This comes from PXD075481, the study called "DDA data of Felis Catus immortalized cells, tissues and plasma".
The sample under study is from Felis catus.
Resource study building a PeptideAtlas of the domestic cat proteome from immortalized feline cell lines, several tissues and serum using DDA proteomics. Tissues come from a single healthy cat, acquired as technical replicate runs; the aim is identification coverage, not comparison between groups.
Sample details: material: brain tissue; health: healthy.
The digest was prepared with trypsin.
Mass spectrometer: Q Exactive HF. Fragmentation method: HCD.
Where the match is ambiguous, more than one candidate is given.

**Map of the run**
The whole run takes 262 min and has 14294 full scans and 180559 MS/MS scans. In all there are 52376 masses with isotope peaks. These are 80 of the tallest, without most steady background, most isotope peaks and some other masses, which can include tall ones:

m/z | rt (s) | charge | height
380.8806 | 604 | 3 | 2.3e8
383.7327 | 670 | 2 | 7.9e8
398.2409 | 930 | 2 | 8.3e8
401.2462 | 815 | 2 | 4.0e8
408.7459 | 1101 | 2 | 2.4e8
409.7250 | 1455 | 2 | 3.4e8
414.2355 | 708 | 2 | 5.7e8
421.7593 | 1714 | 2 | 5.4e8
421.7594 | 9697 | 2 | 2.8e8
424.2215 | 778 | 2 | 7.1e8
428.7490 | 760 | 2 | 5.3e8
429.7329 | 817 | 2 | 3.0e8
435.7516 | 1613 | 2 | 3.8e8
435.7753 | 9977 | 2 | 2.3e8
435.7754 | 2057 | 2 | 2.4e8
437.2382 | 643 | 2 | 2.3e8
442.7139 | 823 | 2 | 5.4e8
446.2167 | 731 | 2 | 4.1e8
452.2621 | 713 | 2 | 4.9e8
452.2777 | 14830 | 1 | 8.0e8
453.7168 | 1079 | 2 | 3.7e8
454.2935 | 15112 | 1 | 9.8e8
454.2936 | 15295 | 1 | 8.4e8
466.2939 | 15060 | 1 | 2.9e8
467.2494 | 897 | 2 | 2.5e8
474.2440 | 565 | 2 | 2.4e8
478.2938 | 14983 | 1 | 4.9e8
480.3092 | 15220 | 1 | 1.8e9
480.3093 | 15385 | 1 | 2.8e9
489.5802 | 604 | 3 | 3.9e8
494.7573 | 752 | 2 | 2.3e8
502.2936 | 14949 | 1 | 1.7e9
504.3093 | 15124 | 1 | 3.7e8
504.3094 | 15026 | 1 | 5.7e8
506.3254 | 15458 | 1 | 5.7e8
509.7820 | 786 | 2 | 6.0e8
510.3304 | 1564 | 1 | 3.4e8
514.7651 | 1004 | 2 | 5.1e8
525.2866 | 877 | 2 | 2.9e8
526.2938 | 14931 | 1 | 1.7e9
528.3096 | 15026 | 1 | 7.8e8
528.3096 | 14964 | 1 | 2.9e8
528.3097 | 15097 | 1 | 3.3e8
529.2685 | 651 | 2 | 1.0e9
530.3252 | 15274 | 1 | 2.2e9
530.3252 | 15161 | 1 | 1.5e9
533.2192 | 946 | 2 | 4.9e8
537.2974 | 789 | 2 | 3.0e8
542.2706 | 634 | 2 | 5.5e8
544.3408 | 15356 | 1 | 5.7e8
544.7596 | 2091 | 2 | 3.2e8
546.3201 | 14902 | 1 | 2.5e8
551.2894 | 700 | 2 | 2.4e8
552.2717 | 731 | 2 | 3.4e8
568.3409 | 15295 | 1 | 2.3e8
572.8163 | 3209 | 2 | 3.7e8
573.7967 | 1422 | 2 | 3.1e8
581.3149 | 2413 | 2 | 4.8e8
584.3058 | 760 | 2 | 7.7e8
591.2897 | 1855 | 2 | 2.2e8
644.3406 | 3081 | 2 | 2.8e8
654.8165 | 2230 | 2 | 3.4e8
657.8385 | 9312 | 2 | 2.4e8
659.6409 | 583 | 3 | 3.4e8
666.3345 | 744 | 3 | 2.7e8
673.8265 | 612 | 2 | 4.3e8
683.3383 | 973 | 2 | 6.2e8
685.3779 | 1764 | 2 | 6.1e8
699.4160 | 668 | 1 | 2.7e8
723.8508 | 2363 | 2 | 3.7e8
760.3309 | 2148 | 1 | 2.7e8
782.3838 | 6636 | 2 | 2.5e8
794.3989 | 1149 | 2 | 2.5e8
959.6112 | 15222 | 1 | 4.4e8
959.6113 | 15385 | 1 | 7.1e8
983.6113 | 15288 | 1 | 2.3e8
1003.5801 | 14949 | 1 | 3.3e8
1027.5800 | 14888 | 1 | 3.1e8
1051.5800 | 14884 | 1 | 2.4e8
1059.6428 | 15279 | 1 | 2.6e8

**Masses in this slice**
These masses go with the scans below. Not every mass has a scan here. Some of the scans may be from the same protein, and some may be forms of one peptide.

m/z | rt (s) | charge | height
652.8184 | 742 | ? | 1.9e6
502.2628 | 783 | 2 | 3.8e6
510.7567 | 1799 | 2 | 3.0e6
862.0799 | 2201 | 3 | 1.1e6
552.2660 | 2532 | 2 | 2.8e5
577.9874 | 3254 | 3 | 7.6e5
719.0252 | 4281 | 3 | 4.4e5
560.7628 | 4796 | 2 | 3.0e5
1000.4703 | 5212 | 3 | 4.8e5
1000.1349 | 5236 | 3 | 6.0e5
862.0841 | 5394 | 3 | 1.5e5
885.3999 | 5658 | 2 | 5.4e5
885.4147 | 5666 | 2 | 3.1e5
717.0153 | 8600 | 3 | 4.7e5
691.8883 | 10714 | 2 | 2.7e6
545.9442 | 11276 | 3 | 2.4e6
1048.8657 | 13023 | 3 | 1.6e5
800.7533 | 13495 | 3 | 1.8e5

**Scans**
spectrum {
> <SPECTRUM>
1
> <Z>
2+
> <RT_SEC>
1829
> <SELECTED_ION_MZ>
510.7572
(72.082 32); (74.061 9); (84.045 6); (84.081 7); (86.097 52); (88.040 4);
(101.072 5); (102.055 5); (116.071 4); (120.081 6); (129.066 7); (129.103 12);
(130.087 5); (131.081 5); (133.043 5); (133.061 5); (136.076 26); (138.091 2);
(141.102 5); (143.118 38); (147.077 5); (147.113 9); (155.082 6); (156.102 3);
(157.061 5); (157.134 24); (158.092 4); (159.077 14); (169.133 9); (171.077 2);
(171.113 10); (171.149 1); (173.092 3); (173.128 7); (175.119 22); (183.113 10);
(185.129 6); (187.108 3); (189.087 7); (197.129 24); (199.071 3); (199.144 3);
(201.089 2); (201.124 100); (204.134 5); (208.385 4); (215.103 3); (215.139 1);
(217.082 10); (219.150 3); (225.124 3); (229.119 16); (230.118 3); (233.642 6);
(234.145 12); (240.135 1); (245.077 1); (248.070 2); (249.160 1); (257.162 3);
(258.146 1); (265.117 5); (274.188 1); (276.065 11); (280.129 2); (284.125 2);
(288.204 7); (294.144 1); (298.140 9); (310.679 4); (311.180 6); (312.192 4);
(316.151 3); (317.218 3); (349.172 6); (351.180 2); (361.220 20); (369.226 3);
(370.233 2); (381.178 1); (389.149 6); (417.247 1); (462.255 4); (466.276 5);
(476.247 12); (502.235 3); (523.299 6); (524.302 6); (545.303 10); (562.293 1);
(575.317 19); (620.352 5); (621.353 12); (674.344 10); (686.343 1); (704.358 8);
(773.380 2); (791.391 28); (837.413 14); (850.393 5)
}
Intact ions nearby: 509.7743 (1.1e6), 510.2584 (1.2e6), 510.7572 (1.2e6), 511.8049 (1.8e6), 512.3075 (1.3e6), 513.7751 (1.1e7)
Best hit: DLSEVDSVR selected as M+1
Assignment confidence: 90%
Other possibilities: -
From: Plectin (PYGM, A0ABI7VTX6)
Identified fragments: 72.082 is Imm-V, 84.045 is Imm-E-18, 86.097 is Imm-L/I, 88.040 is a1, 102.055 is Imm-E, 158.092 is y1-17, 175.119 is y1, 201.124 is a2, 229.119 is b2, 257.162 is y2-17, 274.188 is y2, 298.140 is b3-18, 316.151 is b3, 361.220 is y3, 476.247 is y4, 575.317 is y5, 686.343 is y6-18, 704.358 is y6, 773.380 is y7-18, 791.391 is y7
Likely interfering peptide: ALYEQEIR/2 at m/z 511.27, with 185.129 is b2, 288.204 is y2, 417.247 is y3, 545.303 is y4, 674.344 is y5, 837.413 is y6

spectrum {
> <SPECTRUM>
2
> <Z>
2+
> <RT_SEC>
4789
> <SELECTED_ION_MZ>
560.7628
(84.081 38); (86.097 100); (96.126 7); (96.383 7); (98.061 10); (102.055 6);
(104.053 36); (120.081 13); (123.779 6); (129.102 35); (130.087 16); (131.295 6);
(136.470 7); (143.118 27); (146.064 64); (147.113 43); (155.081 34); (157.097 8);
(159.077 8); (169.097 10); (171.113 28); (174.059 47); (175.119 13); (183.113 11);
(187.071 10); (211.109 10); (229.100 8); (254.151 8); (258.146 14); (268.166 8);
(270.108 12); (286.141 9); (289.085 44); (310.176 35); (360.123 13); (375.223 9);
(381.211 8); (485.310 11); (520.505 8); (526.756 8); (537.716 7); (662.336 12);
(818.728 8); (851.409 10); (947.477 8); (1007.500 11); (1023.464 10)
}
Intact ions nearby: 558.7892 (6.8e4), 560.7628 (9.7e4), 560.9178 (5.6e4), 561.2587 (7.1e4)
Best hit: [+42.0106]-MDAVDATVEK
Assignment confidence: 85%
Other possibilities: -
From: EF-hand domain-containing protein (CAPS, A0ABI7ZW86)
Identified fragments: 84.081 is Imm-K-17, 102.055 is Imm-E, 104.053 is Imm-M, 129.102 is y1-18, 130.087 is y1-17, 146.064 is a1, 147.113 is y1, 174.059 is b1, 258.146 is y2-18, 286.141 is int DAV, 289.085 is b2, 360.123 is b3, 375.223 is y3, 662.336 is y6, 947.477 is y9

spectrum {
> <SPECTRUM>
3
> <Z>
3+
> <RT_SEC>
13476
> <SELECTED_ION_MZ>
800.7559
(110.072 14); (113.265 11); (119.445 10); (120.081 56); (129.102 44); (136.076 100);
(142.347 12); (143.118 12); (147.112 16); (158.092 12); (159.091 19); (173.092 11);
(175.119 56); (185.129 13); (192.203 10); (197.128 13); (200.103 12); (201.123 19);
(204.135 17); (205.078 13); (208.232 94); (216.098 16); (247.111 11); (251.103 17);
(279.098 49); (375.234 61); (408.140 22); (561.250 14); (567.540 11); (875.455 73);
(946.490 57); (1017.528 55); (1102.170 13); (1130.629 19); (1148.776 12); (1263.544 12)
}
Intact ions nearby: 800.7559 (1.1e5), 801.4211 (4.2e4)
Best hit: YDELYTALTSLLAAGSQLDTVR
Assignment confidence: 90%
Other possibilities: -
From: UBR-type domain-containing protein (UBR4, A0ABI7ZK53)
Identified fragments: 136.076 is Imm-Y, 158.092 is y1-17, 173.092 is int TA, 175.119 is y1, 185.129 is int AL, 200.103 is int AAG, 201.123 is int SL, 216.098 is int SQ, 251.103 is a2, 279.098 is b2, 375.234 is y3, 408.140 is b3, 875.455 is y8, 946.490 is y9, 1017.528 is y10, 1130.629 is y11

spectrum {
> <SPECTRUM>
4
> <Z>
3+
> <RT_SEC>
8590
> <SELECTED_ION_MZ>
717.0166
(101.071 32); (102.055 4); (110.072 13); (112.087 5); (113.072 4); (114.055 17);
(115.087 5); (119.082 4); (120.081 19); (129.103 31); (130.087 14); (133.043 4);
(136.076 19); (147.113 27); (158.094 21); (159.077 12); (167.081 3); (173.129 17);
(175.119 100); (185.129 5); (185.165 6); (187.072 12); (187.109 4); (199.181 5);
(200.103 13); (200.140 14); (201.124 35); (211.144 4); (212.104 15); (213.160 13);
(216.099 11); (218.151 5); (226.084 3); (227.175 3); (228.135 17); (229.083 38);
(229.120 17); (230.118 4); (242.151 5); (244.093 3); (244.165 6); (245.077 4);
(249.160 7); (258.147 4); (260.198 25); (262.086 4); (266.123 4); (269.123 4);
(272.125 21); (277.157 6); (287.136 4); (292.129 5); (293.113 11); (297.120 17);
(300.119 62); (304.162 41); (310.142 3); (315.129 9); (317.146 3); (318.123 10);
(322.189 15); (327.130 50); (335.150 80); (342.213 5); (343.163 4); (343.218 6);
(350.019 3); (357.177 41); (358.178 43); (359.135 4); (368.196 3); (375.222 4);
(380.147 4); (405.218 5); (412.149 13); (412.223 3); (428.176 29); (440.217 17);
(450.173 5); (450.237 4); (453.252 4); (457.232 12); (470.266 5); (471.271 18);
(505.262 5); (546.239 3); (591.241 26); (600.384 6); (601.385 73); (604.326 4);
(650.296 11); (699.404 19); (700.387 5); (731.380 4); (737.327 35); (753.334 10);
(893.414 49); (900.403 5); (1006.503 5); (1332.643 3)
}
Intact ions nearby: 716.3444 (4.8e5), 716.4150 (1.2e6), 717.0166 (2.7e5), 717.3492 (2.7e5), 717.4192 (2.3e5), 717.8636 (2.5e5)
Best hit: [+42.0106]-ADAQYILPNDIGVSSLDC[+57.0215]R
Assignment confidence: 99%
Other possibilities: -
From: Dipeptidyl aminopeptidase III (P3H1, A0ABI8ASH2)
Identified fragments: 101.071 is Imm-Q, 112.087 is Imm-R-17, 114.055 is b1, 133.043 is Imm-C(cam), 136.076 is Imm-Y, 158.094 is y1-17, 175.119 is y1, 229.083 is b2, 272.125 is a3, 300.119 is b3, 315.129 is int DAQ, 318.123 is y2-17, 327.130 is int PND, 335.150 is y2, 343.163 is int NDI, 428.176 is b4, 440.217 is int LPND, 450.173 is y3, 546.239 is y4-17, 591.241 is b5, 650.296 is y5, 737.327 is y6, 893.414 is y8, 1006.503 is y9

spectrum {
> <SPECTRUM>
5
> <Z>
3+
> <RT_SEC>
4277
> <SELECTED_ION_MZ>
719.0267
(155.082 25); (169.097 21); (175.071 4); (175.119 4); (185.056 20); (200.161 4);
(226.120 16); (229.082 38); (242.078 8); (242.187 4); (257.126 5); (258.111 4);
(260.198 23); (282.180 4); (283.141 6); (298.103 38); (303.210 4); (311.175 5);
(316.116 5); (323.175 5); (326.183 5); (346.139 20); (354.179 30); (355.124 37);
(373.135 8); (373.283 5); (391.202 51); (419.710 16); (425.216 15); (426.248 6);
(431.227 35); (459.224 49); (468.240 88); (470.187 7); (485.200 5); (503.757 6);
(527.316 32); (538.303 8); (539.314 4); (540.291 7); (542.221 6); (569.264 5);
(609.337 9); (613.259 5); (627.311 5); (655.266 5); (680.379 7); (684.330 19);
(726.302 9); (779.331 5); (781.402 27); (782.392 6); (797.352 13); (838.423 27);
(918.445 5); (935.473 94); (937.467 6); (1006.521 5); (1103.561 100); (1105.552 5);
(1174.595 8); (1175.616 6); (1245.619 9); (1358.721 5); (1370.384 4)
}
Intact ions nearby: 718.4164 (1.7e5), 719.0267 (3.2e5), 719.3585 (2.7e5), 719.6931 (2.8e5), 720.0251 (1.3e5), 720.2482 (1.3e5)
Best hit: [+42.0106]-ADSGPAGGAALAAPAPGPGSGGPGPR
Assignment confidence: 99%
Other possibilities: -
From: Protein phosphatase 1 regulatory subunit 14 (PPP1R14B, A0ABI8AP52)
Identified fragments: 155.082 is int GP, 169.097 is int PA, 175.119 is y1, 226.120 is int GPA, 229.082 is b2, 257.126 is int AGGA, 283.141 is int GPAG, 298.103 is b3-18, 311.175 is int AAPA, 316.116 is b3, 354.179 is int PAGGA, 355.124 is b4-18, 373.135 is b4, 391.202 is y9(2+), 419.710 is y10(2+), 425.216 is int PAGGAA, 426.248 is y4, 459.224 is y11-18(2+), 468.240 is y11(2+), 470.187 is b5, 503.757 is y12(2+), 540.291 is y6, 627.311 is y7, 655.266 is b8, 684.330 is y8, 726.302 is b9, 779.331 is b10-18, 781.402 is y9, 797.352 is b10, 838.423 is y10, 918.445 is y11-17, 935.473 is y11, 1006.521 is y12, 1103.561 is y13, 1174.595 is y14, 1245.619 is y15, 1358.721 is y16

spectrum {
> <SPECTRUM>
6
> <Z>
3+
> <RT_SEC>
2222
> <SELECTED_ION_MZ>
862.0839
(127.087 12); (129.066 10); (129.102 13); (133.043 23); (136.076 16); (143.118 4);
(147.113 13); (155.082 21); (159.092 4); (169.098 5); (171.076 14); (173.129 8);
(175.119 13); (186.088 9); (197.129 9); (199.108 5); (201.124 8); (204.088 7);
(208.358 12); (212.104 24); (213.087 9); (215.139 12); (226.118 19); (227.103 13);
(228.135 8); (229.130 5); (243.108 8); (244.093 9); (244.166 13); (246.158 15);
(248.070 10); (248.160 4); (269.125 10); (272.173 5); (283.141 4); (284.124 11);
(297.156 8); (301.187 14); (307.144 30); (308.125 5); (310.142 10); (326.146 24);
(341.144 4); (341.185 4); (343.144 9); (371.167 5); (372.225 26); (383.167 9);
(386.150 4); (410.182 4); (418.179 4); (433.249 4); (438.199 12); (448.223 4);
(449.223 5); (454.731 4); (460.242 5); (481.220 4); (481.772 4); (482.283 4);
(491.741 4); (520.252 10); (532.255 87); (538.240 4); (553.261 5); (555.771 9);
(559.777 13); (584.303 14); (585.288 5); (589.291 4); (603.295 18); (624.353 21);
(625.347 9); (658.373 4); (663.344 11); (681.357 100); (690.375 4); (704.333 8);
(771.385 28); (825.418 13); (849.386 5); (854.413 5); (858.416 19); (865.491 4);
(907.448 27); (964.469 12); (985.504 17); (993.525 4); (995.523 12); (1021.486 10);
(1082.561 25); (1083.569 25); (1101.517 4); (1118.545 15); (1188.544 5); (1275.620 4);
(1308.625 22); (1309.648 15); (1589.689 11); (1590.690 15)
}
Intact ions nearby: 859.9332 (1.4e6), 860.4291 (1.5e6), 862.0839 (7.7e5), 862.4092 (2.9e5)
Best hit: GLGAGGAGGGAGAAGGAGGAGGGPGGPEPPDAGPK
Assignment confidence: 90%
Other possibilities: -
From: G-protein coupled receptors family 3 profile domain-containing protein (GRM5, A0ABI7Y4T5)
Identified fragments: 129.102 is y1-18, 143.118 is a2, 147.113 is y1, 186.088 is int GAG, 212.104 is int GGP, 226.118 is int AGP, 228.135 is b3, 243.108 is int GAGG, 244.093 is int DAG, 244.166 is y2, 269.125 is int GGGP, 284.124 is int GPE, 301.187 is y3, 310.142 is int PPD, 341.144 is int GGPE, 341.185 is y7(2+), 372.225 is y4, 438.199 is int PGGPE, 559.777 is y12(2+), 584.303 is y6, 663.344 is y7-18, 681.357 is y7, 854.413 is b13, 907.448 is y9, 964.469 is y10, 1021.486 is y11, 1101.517 is y12-17, 1118.545 is y12

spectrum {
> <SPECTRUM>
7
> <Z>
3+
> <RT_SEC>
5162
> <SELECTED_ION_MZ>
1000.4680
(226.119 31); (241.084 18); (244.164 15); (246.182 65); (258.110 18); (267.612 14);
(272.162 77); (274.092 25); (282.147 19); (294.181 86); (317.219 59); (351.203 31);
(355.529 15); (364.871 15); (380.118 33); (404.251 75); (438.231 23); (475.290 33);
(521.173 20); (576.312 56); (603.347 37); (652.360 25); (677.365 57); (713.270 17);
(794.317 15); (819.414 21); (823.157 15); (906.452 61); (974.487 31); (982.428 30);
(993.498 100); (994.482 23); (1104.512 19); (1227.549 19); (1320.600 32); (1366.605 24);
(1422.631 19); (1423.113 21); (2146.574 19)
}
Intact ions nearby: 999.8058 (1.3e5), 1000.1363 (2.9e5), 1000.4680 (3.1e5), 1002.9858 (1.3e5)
Best hit: TVASPPVGPQTPAEGEN[+0.9840]DEQSSTDQASAVK selected as M+1
Assignment confidence: 45%
Other possibilities: TVASPPVGPQTPAEGENDEQ[+0.9840]SSTDQASAVK selected as M+1 (confidence 45%)
From: UBR-type domain-containing protein (UBR4, A0ABI7ZK53)
Identified fragments for the leading candidate: 226.119 is int PQ, 244.164 is a3, 246.182 is y2, 258.110 is int EQ, 272.162 is b3, 282.147 is int SPP, 294.181 is int PPV, 317.219 is y3, 351.203 is int PPVG, 404.251 is y4, 438.231 is b5-18, 475.290 is y5, 576.312 is int PPVGPQ, 603.347 is y6, 652.360 is b7, 819.414 is y8, 906.452 is y9, 982.428 is y19(2+), 993.498 is y10, 1104.512 is y11-17, 1320.600 is y26(2+)

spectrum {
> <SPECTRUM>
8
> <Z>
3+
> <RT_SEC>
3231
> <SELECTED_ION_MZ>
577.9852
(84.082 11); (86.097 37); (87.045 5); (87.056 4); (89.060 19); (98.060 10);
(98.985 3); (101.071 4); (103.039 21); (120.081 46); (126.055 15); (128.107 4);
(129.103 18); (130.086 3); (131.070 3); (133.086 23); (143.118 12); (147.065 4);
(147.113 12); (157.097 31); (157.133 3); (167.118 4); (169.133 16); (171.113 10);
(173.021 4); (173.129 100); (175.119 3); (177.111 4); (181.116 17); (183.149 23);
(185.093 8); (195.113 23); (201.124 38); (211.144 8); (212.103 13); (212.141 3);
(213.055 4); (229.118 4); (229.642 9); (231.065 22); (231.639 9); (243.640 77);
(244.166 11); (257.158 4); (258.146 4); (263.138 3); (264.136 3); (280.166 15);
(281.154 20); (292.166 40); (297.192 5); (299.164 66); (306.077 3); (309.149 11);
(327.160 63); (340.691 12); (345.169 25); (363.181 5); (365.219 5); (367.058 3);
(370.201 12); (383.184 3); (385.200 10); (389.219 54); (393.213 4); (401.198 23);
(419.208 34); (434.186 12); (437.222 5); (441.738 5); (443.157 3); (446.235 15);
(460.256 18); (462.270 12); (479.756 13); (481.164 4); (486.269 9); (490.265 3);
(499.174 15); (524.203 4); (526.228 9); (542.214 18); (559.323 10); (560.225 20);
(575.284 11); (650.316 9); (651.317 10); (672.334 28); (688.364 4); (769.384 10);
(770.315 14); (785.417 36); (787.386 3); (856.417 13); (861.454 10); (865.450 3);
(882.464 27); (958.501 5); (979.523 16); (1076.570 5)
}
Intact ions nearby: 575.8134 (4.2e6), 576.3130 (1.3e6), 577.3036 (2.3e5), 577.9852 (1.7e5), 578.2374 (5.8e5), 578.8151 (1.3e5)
Best hit: VAPPPPPPPPPLESSPR
Assignment confidence: 90%
Other possibilities: -
From: UBR-type domain-containing protein (UBR4, A0ABI7ZK53)
Identified fragments: 86.097 is Imm-L/I, 143.118 is a2, 171.113 is b2, 175.119 is y1, 365.219 is b4, 393.213 is y7(2+), 441.738 is y8(2+), 446.235 is y4, 462.270 is b5, 490.265 is y9(2+), 559.323 is b6, 575.284 is y5, 688.364 is y6, 785.417 is y7, 865.450 is y8-17, 882.464 is y8, 979.523 is y9, 1076.570 is y10

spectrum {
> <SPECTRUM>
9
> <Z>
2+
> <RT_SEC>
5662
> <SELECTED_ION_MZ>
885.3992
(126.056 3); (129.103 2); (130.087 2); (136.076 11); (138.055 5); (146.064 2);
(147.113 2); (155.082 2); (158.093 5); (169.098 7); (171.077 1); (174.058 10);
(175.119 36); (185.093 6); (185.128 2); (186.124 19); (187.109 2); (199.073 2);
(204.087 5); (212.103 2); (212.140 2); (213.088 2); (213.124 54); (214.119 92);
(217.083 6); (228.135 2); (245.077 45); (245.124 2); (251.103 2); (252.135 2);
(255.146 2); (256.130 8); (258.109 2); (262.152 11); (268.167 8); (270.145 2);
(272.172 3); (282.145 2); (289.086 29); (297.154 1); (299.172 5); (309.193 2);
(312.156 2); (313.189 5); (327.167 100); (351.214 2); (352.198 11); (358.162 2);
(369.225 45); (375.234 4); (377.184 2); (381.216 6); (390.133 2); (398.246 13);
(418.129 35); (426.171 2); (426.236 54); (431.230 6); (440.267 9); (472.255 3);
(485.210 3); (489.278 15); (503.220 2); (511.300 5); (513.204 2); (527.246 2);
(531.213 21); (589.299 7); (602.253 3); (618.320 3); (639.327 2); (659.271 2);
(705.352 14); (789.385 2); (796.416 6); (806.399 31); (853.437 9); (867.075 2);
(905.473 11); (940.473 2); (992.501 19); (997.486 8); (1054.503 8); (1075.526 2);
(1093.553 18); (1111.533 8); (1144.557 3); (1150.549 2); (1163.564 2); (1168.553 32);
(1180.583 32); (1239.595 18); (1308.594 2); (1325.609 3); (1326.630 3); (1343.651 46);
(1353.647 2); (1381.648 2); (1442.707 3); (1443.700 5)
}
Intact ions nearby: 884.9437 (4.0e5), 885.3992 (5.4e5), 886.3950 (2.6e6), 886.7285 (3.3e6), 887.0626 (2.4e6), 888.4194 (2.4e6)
Best hit: [+42.0106]-MDELAGGGGSGPGMAAPPR
Assignment confidence: 99%
Other possibilities: -
From: Striatin N-terminal domain-containing protein (STRN3, A0ABI7Z6W1)
Identified fragments: 146.064 is a1, 158.093 is y1-17, 174.058 is b1, 175.119 is y1, 212.103 is int GPG, 255.146 is y2-17, 272.172 is y2, 289.086 is b2, 299.172 is int LAGG, 351.214 is y3-18, 352.198 is y3-17, 358.162 is int DEL, 369.225 is y3, 390.133 is a3, 418.129 is b3, 440.267 is y4, 503.220 is a4, 511.300 is y5, 513.204 is b4-18, 531.213 is b4, 602.253 is b5, 659.271 is b6, 796.416 is y8, 853.437 is y9, 940.473 is y10, 997.486 is y11, 1054.503 is y12, 1111.533 is y13, 1150.549 is y14-18, 1168.553 is y14, 1239.595 is y15

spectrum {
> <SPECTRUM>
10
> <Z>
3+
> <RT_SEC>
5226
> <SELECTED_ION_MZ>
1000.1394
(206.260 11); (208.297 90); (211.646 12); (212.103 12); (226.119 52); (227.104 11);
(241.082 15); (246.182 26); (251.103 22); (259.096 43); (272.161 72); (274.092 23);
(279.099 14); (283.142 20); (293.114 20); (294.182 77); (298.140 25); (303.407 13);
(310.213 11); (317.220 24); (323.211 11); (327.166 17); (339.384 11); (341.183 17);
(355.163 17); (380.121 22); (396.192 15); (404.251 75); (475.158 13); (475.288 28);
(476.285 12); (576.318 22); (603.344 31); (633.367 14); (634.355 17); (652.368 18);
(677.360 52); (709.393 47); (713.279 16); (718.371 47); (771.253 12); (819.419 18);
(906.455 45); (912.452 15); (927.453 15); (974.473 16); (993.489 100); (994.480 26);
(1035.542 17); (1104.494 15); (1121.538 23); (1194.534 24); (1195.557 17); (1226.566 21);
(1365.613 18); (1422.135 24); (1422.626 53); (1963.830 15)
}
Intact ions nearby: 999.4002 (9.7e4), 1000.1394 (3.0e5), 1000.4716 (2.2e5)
Best hit: TVASPPVGPQTPAEGENDEQSSTDQASAVK selected as M+1
Assignment confidence: 80%
Other possibilities: TVASPPVGPQTPAEGEN[+0.9840]DEQSSTDQASAVK (confidence 20%)
From: UBR-type domain-containing protein (UBR4, A0ABI7ZK53)
Identified fragments for the leading candidate: 246.182 is y2, 272.161 is b3, 283.142 is int GPQ, 294.182 is int PPV, 298.140 is int PAE, 317.220 is y3, 327.166 is int PQT, 341.183 is b4-18, 355.163 is int PAEG, 404.251 is y4, 475.288 is y5, 576.318 is int PPVGPQ, 603.344 is y6, 634.355 is b7-18, 652.368 is b7, 709.393 is b8, 718.371 is y7, 819.419 is y8, 906.455 is y9, 993.489 is y10, 1035.542 is b11, 1121.538 is y11, 1365.613 is y13

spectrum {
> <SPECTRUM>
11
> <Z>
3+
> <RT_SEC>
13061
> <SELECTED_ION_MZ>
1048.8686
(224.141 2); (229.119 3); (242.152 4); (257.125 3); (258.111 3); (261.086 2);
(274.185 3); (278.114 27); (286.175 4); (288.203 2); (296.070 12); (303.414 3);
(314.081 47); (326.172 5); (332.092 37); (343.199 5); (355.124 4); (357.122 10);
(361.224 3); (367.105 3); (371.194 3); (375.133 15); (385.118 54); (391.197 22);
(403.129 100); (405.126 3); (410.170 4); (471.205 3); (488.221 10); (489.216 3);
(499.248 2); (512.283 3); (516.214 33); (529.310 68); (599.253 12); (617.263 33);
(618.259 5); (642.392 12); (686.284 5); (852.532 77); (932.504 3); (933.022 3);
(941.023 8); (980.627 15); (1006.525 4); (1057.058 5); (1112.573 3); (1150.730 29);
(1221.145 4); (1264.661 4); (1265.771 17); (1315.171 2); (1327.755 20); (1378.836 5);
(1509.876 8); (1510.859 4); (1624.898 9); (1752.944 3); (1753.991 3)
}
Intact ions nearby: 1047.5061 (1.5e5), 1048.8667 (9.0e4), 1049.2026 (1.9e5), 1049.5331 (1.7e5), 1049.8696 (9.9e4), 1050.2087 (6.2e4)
Best hit: C[+39.9949]STAITSSLQTMQQDMIDGLKPLLPASVR
Assignment confidence: 70%
Other possibilities: -
From: Dynamin-type G domain-containing protein (MFN2, A0ABI8AIN0), if the peptide is right
Identified fragments: 229.119 is int ID, 242.152 is int LQ, 257.125 is int QQ, 274.185 is y2, 286.175 is int TAI, 314.081 is b3-18, 332.092 is b3, 343.199 is int LQT, 361.224 is y3, 375.133 is a4, 385.118 is b4-18, 403.129 is b4, 489.216 is int QTMQ, 512.283 is y5-17, 516.214 is b5, 529.310 is y5, 599.253 is b6-18, 617.263 is b6, 642.392 is y6, 686.284 is b7-18, 852.532 is y8, 932.504 is y17-17(2+), 941.023 is y17(2+), 980.627 is y9, 1006.525 is y18(2+), 1057.058 is y19(2+), 1112.573 is y20-17(2+), 1150.730 is y11, 1221.145 is y22(2+), 1264.661 is y23(2+), 1265.771 is y12, 1315.171 is y24(2+), 1378.836 is y13, 1509.876 is y14, 1624.898 is y15, 1752.944 is y16

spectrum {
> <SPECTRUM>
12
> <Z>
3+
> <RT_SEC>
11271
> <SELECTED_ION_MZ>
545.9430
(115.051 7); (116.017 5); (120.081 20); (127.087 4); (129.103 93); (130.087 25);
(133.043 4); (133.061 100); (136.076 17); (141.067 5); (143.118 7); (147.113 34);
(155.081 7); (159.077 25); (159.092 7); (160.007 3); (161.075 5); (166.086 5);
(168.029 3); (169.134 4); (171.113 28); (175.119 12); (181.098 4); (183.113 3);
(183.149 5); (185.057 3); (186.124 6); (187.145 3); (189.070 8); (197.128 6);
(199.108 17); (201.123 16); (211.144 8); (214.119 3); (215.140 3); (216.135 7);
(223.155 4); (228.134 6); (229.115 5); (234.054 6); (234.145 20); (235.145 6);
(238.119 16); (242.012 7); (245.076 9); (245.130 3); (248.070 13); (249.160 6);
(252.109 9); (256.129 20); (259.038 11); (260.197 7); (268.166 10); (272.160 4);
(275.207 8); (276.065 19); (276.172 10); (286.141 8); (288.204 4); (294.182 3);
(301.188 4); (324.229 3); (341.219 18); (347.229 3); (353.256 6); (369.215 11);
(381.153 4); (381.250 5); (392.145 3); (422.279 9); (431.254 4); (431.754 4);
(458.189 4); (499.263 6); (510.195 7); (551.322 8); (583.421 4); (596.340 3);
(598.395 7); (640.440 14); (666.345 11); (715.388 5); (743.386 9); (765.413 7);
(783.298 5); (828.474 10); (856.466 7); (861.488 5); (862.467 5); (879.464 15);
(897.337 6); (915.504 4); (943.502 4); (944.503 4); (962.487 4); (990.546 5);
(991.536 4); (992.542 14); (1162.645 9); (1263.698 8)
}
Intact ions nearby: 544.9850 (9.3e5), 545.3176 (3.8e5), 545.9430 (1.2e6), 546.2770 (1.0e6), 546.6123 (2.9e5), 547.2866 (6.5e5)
Best hit: DC[+57.0215]PTGILNVDEFKK
Assignment confidence: 99%
Other possibilities: -
From: a variant or close relative of Neurocalcin-delta (NCALD, A0ABI7Z0N1)
Identified fragments: 120.081 is Imm-F, 129.103 is y1-18, 130.087 is y1-17, 133.043 is Imm-C(cam), 147.113 is y1, 238.119 is int PTG-18, 248.070 is a2, 256.129 is int PTG, 272.160 is int TGI, 275.207 is y2, 276.065 is b2, 341.219 is int ILN, 369.215 is int PTGI, 392.145 is int DEF, 422.279 is y3, 458.189 is int NVDE, 551.322 is y4, 596.340 is int PTGILN, 666.345 is y5, 765.413 is y6, 879.464 is y7, 992.542 is y8, 1162.645 is y10, 1263.698 is y11
Likely interfering peptide: HNEETGDNVGPLIIK/3 at m/z 545.95, with 252.109 is b2, 260.197 is y2, 381.153 is b3, 510.195 is b4, 583.421 is y5, 640.440 is y6, 897.337 is b8

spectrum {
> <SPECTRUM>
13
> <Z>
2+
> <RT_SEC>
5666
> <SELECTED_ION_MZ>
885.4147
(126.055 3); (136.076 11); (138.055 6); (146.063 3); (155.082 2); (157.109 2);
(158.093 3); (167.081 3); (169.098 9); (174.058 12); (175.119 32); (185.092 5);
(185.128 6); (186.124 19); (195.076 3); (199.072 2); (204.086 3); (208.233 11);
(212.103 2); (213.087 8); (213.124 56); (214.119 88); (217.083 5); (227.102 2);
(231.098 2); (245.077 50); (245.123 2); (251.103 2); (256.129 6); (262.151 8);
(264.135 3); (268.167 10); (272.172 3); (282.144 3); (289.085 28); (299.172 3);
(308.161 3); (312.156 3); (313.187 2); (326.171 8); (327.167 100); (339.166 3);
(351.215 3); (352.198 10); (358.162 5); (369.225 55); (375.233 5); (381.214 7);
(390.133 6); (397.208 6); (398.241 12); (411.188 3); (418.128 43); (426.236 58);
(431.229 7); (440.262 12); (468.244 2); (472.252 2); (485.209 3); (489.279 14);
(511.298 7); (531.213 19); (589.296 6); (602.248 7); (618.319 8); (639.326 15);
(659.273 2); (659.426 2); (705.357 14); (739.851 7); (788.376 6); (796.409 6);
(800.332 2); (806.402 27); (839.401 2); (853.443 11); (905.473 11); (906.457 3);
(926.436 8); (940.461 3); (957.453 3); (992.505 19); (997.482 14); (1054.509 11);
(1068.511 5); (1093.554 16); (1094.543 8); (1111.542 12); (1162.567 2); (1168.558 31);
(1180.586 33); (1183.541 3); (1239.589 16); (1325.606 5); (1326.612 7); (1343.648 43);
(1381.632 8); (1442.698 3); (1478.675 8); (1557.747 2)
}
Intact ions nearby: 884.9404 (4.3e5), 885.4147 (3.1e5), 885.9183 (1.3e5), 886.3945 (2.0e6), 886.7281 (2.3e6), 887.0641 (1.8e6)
The same precursor as scan 9 and at about the same time. Shared peaks include scan 9's y8, y9, y10, y11, y12, y13, y14 and y15.
Best hit: [+42.0106]-MDELAGGGGSGPGMAAPPR
Assignment confidence: 99%
Other possibilities: -
From: Striatin N-terminal domain-containing protein (STRN3, A0ABI7Z6W1)
Identified fragments: 146.063 is a1, 157.109 is y1-18, 158.093 is y1-17, 174.058 is b1, 175.119 is y1, 212.103 is int GPG, 272.172 is y2, 289.085 is b2, 299.172 is int LAGG, 351.215 is y3-18, 352.198 is y3-17, 358.162 is int DEL, 369.225 is y3, 390.133 is a3, 418.128 is b3, 440.262 is y4, 511.298 is y5, 531.213 is b4, 602.248 is b5, 659.273 is b6, 796.409 is y8, 853.443 is y9, 940.461 is y10, 997.482 is y11, 1054.509 is y12, 1111.542 is y13, 1168.558 is y14, 1239.589 is y15

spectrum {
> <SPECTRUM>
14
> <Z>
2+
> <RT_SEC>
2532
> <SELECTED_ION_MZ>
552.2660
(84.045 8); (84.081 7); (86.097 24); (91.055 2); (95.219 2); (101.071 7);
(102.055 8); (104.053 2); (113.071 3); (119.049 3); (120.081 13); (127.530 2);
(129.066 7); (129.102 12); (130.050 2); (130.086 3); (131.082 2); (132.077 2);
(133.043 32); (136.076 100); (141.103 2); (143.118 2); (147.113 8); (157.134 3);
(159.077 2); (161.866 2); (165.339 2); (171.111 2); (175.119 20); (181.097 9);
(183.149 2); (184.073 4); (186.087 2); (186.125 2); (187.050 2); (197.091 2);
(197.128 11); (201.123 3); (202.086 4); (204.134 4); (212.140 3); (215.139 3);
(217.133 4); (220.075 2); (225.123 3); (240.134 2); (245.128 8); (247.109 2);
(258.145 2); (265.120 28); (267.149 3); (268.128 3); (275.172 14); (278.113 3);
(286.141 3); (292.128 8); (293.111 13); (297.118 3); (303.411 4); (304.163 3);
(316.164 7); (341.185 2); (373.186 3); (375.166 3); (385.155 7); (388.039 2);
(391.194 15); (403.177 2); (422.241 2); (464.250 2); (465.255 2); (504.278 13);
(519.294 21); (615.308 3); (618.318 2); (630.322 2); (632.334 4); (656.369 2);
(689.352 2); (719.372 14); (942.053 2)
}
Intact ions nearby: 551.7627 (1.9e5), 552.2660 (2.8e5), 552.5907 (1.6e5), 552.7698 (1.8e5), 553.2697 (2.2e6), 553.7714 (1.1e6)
Best hit: [-17.0265]-QIC[+57.0215]SQLSER
Assignment confidence: 98%
Other possibilities: -
From: RAB GTPase activating protein 1 (RABGAP1, A0ABI7XEE2)
Identified fragments: 84.045 is a1, 86.097 is Imm-L/I, 101.071 is Imm-Q, 102.055 is Imm-E, 133.043 is Imm-C(cam), 175.119 is y1, 197.128 is a2, 225.123 is b2, 304.163 is y2, 373.186 is y3-18, 385.155 is b3, 391.194 is y3, 504.278 is y4, 615.308 is y5-17, 632.334 is y5, 719.372 is y6

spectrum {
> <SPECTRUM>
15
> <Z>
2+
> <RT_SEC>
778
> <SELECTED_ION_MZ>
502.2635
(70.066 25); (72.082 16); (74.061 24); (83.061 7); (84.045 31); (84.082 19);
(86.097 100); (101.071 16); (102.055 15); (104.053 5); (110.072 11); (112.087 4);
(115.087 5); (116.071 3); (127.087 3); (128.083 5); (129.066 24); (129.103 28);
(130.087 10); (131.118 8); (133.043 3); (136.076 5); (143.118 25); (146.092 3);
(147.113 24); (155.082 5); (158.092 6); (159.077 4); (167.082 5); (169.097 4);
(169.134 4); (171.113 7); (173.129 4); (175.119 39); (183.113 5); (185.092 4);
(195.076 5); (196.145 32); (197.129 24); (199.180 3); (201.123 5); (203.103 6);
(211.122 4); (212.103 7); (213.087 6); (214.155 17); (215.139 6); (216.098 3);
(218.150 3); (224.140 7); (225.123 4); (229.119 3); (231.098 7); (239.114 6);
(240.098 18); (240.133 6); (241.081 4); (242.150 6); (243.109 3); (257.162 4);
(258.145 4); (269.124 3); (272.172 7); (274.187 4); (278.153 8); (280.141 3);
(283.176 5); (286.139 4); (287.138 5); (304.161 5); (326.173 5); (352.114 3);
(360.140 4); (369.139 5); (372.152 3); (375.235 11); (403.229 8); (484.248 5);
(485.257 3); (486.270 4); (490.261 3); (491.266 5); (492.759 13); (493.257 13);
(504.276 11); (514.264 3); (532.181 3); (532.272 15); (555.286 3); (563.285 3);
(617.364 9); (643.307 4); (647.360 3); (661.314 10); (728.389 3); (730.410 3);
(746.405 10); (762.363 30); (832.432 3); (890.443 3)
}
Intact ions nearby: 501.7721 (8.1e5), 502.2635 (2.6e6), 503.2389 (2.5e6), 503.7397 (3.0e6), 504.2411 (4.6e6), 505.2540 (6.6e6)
Best hit: QITEEVER
Assignment confidence: 99%
Other possibilities: -
From: Dynamin-type G domain-containing protein (MFN2, A0ABI8AIN0)
Identified fragments: 72.082 is Imm-V, 74.061 is Imm-T, 84.045 is Imm-E-18, 86.097 is Imm-L/I, 101.071 is a1, 102.055 is Imm-E, 112.087 is Imm-R-17, 158.092 is y1-17, 175.119 is y1, 214.155 is a2, 224.140 is b2-18, 225.123 is b2-17, 242.150 is b2, 287.138 is y2-17, 304.161 is y2, 326.173 is b3-17, 360.140 is int TEE, 403.229 is y3, 514.264 is y4-18, 532.272 is y4, 643.307 is y5-18, 661.314 is y5, 762.363 is y6

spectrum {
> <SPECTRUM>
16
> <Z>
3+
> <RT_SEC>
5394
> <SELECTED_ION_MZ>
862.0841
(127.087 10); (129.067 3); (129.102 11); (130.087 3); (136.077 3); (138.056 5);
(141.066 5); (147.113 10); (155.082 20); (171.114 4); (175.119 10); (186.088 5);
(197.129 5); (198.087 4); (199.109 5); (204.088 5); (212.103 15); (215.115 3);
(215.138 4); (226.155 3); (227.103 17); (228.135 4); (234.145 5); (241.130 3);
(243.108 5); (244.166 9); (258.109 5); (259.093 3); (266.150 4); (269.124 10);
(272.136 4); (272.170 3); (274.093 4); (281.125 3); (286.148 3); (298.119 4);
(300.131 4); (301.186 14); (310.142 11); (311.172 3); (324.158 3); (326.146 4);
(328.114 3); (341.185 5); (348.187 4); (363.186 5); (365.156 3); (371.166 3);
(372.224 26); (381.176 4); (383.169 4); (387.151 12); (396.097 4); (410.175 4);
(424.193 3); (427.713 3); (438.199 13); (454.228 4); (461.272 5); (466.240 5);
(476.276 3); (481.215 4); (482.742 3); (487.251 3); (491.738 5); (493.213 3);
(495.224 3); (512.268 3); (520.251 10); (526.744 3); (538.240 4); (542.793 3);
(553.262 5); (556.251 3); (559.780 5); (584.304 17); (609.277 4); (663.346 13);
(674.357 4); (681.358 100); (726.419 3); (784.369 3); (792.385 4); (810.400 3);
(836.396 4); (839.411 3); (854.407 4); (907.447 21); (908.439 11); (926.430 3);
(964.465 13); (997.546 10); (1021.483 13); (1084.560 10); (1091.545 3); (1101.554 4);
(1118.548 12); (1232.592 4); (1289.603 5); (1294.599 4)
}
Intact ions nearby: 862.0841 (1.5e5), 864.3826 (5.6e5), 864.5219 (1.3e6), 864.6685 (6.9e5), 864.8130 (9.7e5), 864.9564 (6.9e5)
Same precursor as scan 6, but 53 min later. Recurring here: scan 6's y6, y7, y7(2+), y9, y10, y11, y12 and y12(2+).
Best hit: GLGAGGAGGGAGAAGGAGGAGGGPGGPEPPDAGPK
Assignment confidence: 99%
Other possibilities: -
From: G-protein coupled receptors family 3 profile domain-containing protein (GRM5, A0ABI7Y4T5)
Identified fragments: 127.087 is int GP-28, 129.067 is int GA, 129.102 is y1-18, 130.087 is y1-17, 147.113 is y1, 155.082 is int GP, 171.114 is b2, 186.088 is int GAG, 199.109 is int PE-28, 212.103 is int GGP, 226.155 is y2-18, 227.103 is int PE, 228.135 is b3, 243.108 is int GAGG, 244.166 is y2, 269.124 is int GGGP, 301.186 is y3, 310.142 is int PPD, 324.158 is int PEP, 341.185 is y7(2+), 372.224 is y4, 381.176 is int GPEP, 438.199 is int PGGPE, 454.228 is y9(2+), 466.240 is b7-18, 482.742 is y10(2+), 487.251 is y5, 559.780 is y12(2+), 584.304 is y6, 663.346 is y7-18, 681.358 is y7, 792.385 is y8-18, 810.400 is y8, 836.396 is b13-18, 854.407 is b13, 907.447 is y9, 964.465 is y10, 1021.483 is y11, 1118.548 is y12, 1232.592 is y14, 1289.603 is y15

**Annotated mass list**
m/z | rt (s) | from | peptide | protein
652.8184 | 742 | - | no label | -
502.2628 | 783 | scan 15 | QITEEVER | MFN2
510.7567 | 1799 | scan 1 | DLSEVDSVR selected as M+1 | PYGM
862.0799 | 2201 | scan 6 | GLGAGGAGGGAGAAGGAGGAGGGPGGPEPPDAGPK | GRM5
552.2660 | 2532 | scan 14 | [-17.0265]-QIC[+57.0215]SQLSER | RABGAP1
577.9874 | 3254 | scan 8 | VAPPPPPPPPPLESSPR | UBR4
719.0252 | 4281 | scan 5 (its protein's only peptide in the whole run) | [+42.0106]-ADSGPAGGAALAAPAPGPGSGGPGPR | PPP1R14B (rests on one peptide)
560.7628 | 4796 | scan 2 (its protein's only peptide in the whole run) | [+42.0106]-MDAVDATVEK | CAPS (rests on one peptide)
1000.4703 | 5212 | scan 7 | TVASPPVGPQTPAEGEN[+0.9840]DEQSSTDQASAVK selected as M+1 (uncertain) | UBR4
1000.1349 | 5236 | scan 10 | TVASPPVGPQTPAEGENDEQSSTDQASAVK selected as M+1 (uncertain) | UBR4
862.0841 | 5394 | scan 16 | GLGAGGAGGGAGAAGGAGGAGGGPGGPEPPDAGPK | GRM5
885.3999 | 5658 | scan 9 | [+42.0106]-MDELAGGGGSGPGMAAPPR | STRN3
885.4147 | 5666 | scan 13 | [+42.0106]-MDELAGGGGSGPGMAAPPR | STRN3
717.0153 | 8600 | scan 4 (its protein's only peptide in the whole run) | [+42.0106]-ADAQYILPNDIGVSSLDC[+57.0215]R | P3H1 (rests on one peptide)
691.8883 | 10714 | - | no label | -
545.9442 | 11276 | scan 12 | DC[+57.0215]PTGILNVDEFKK | a variant or close relative of NCALD
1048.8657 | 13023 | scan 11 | C[+39.9949]STAITSSLQTMQQDMIDGLKPLLPASVR (uncertain) | MFN2, if the peptide is right
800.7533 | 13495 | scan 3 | YDELYTALTSLLAAGSQLDTVR | UBR4

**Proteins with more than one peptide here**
- Scans 3, 7, 8 and 10: 3 peptides of UBR-type domain-containing protein (UBR4, A0ABI7ZK53). These scans cover residues 305-334, 706-722 and 1063-1084 of its 5292 residues.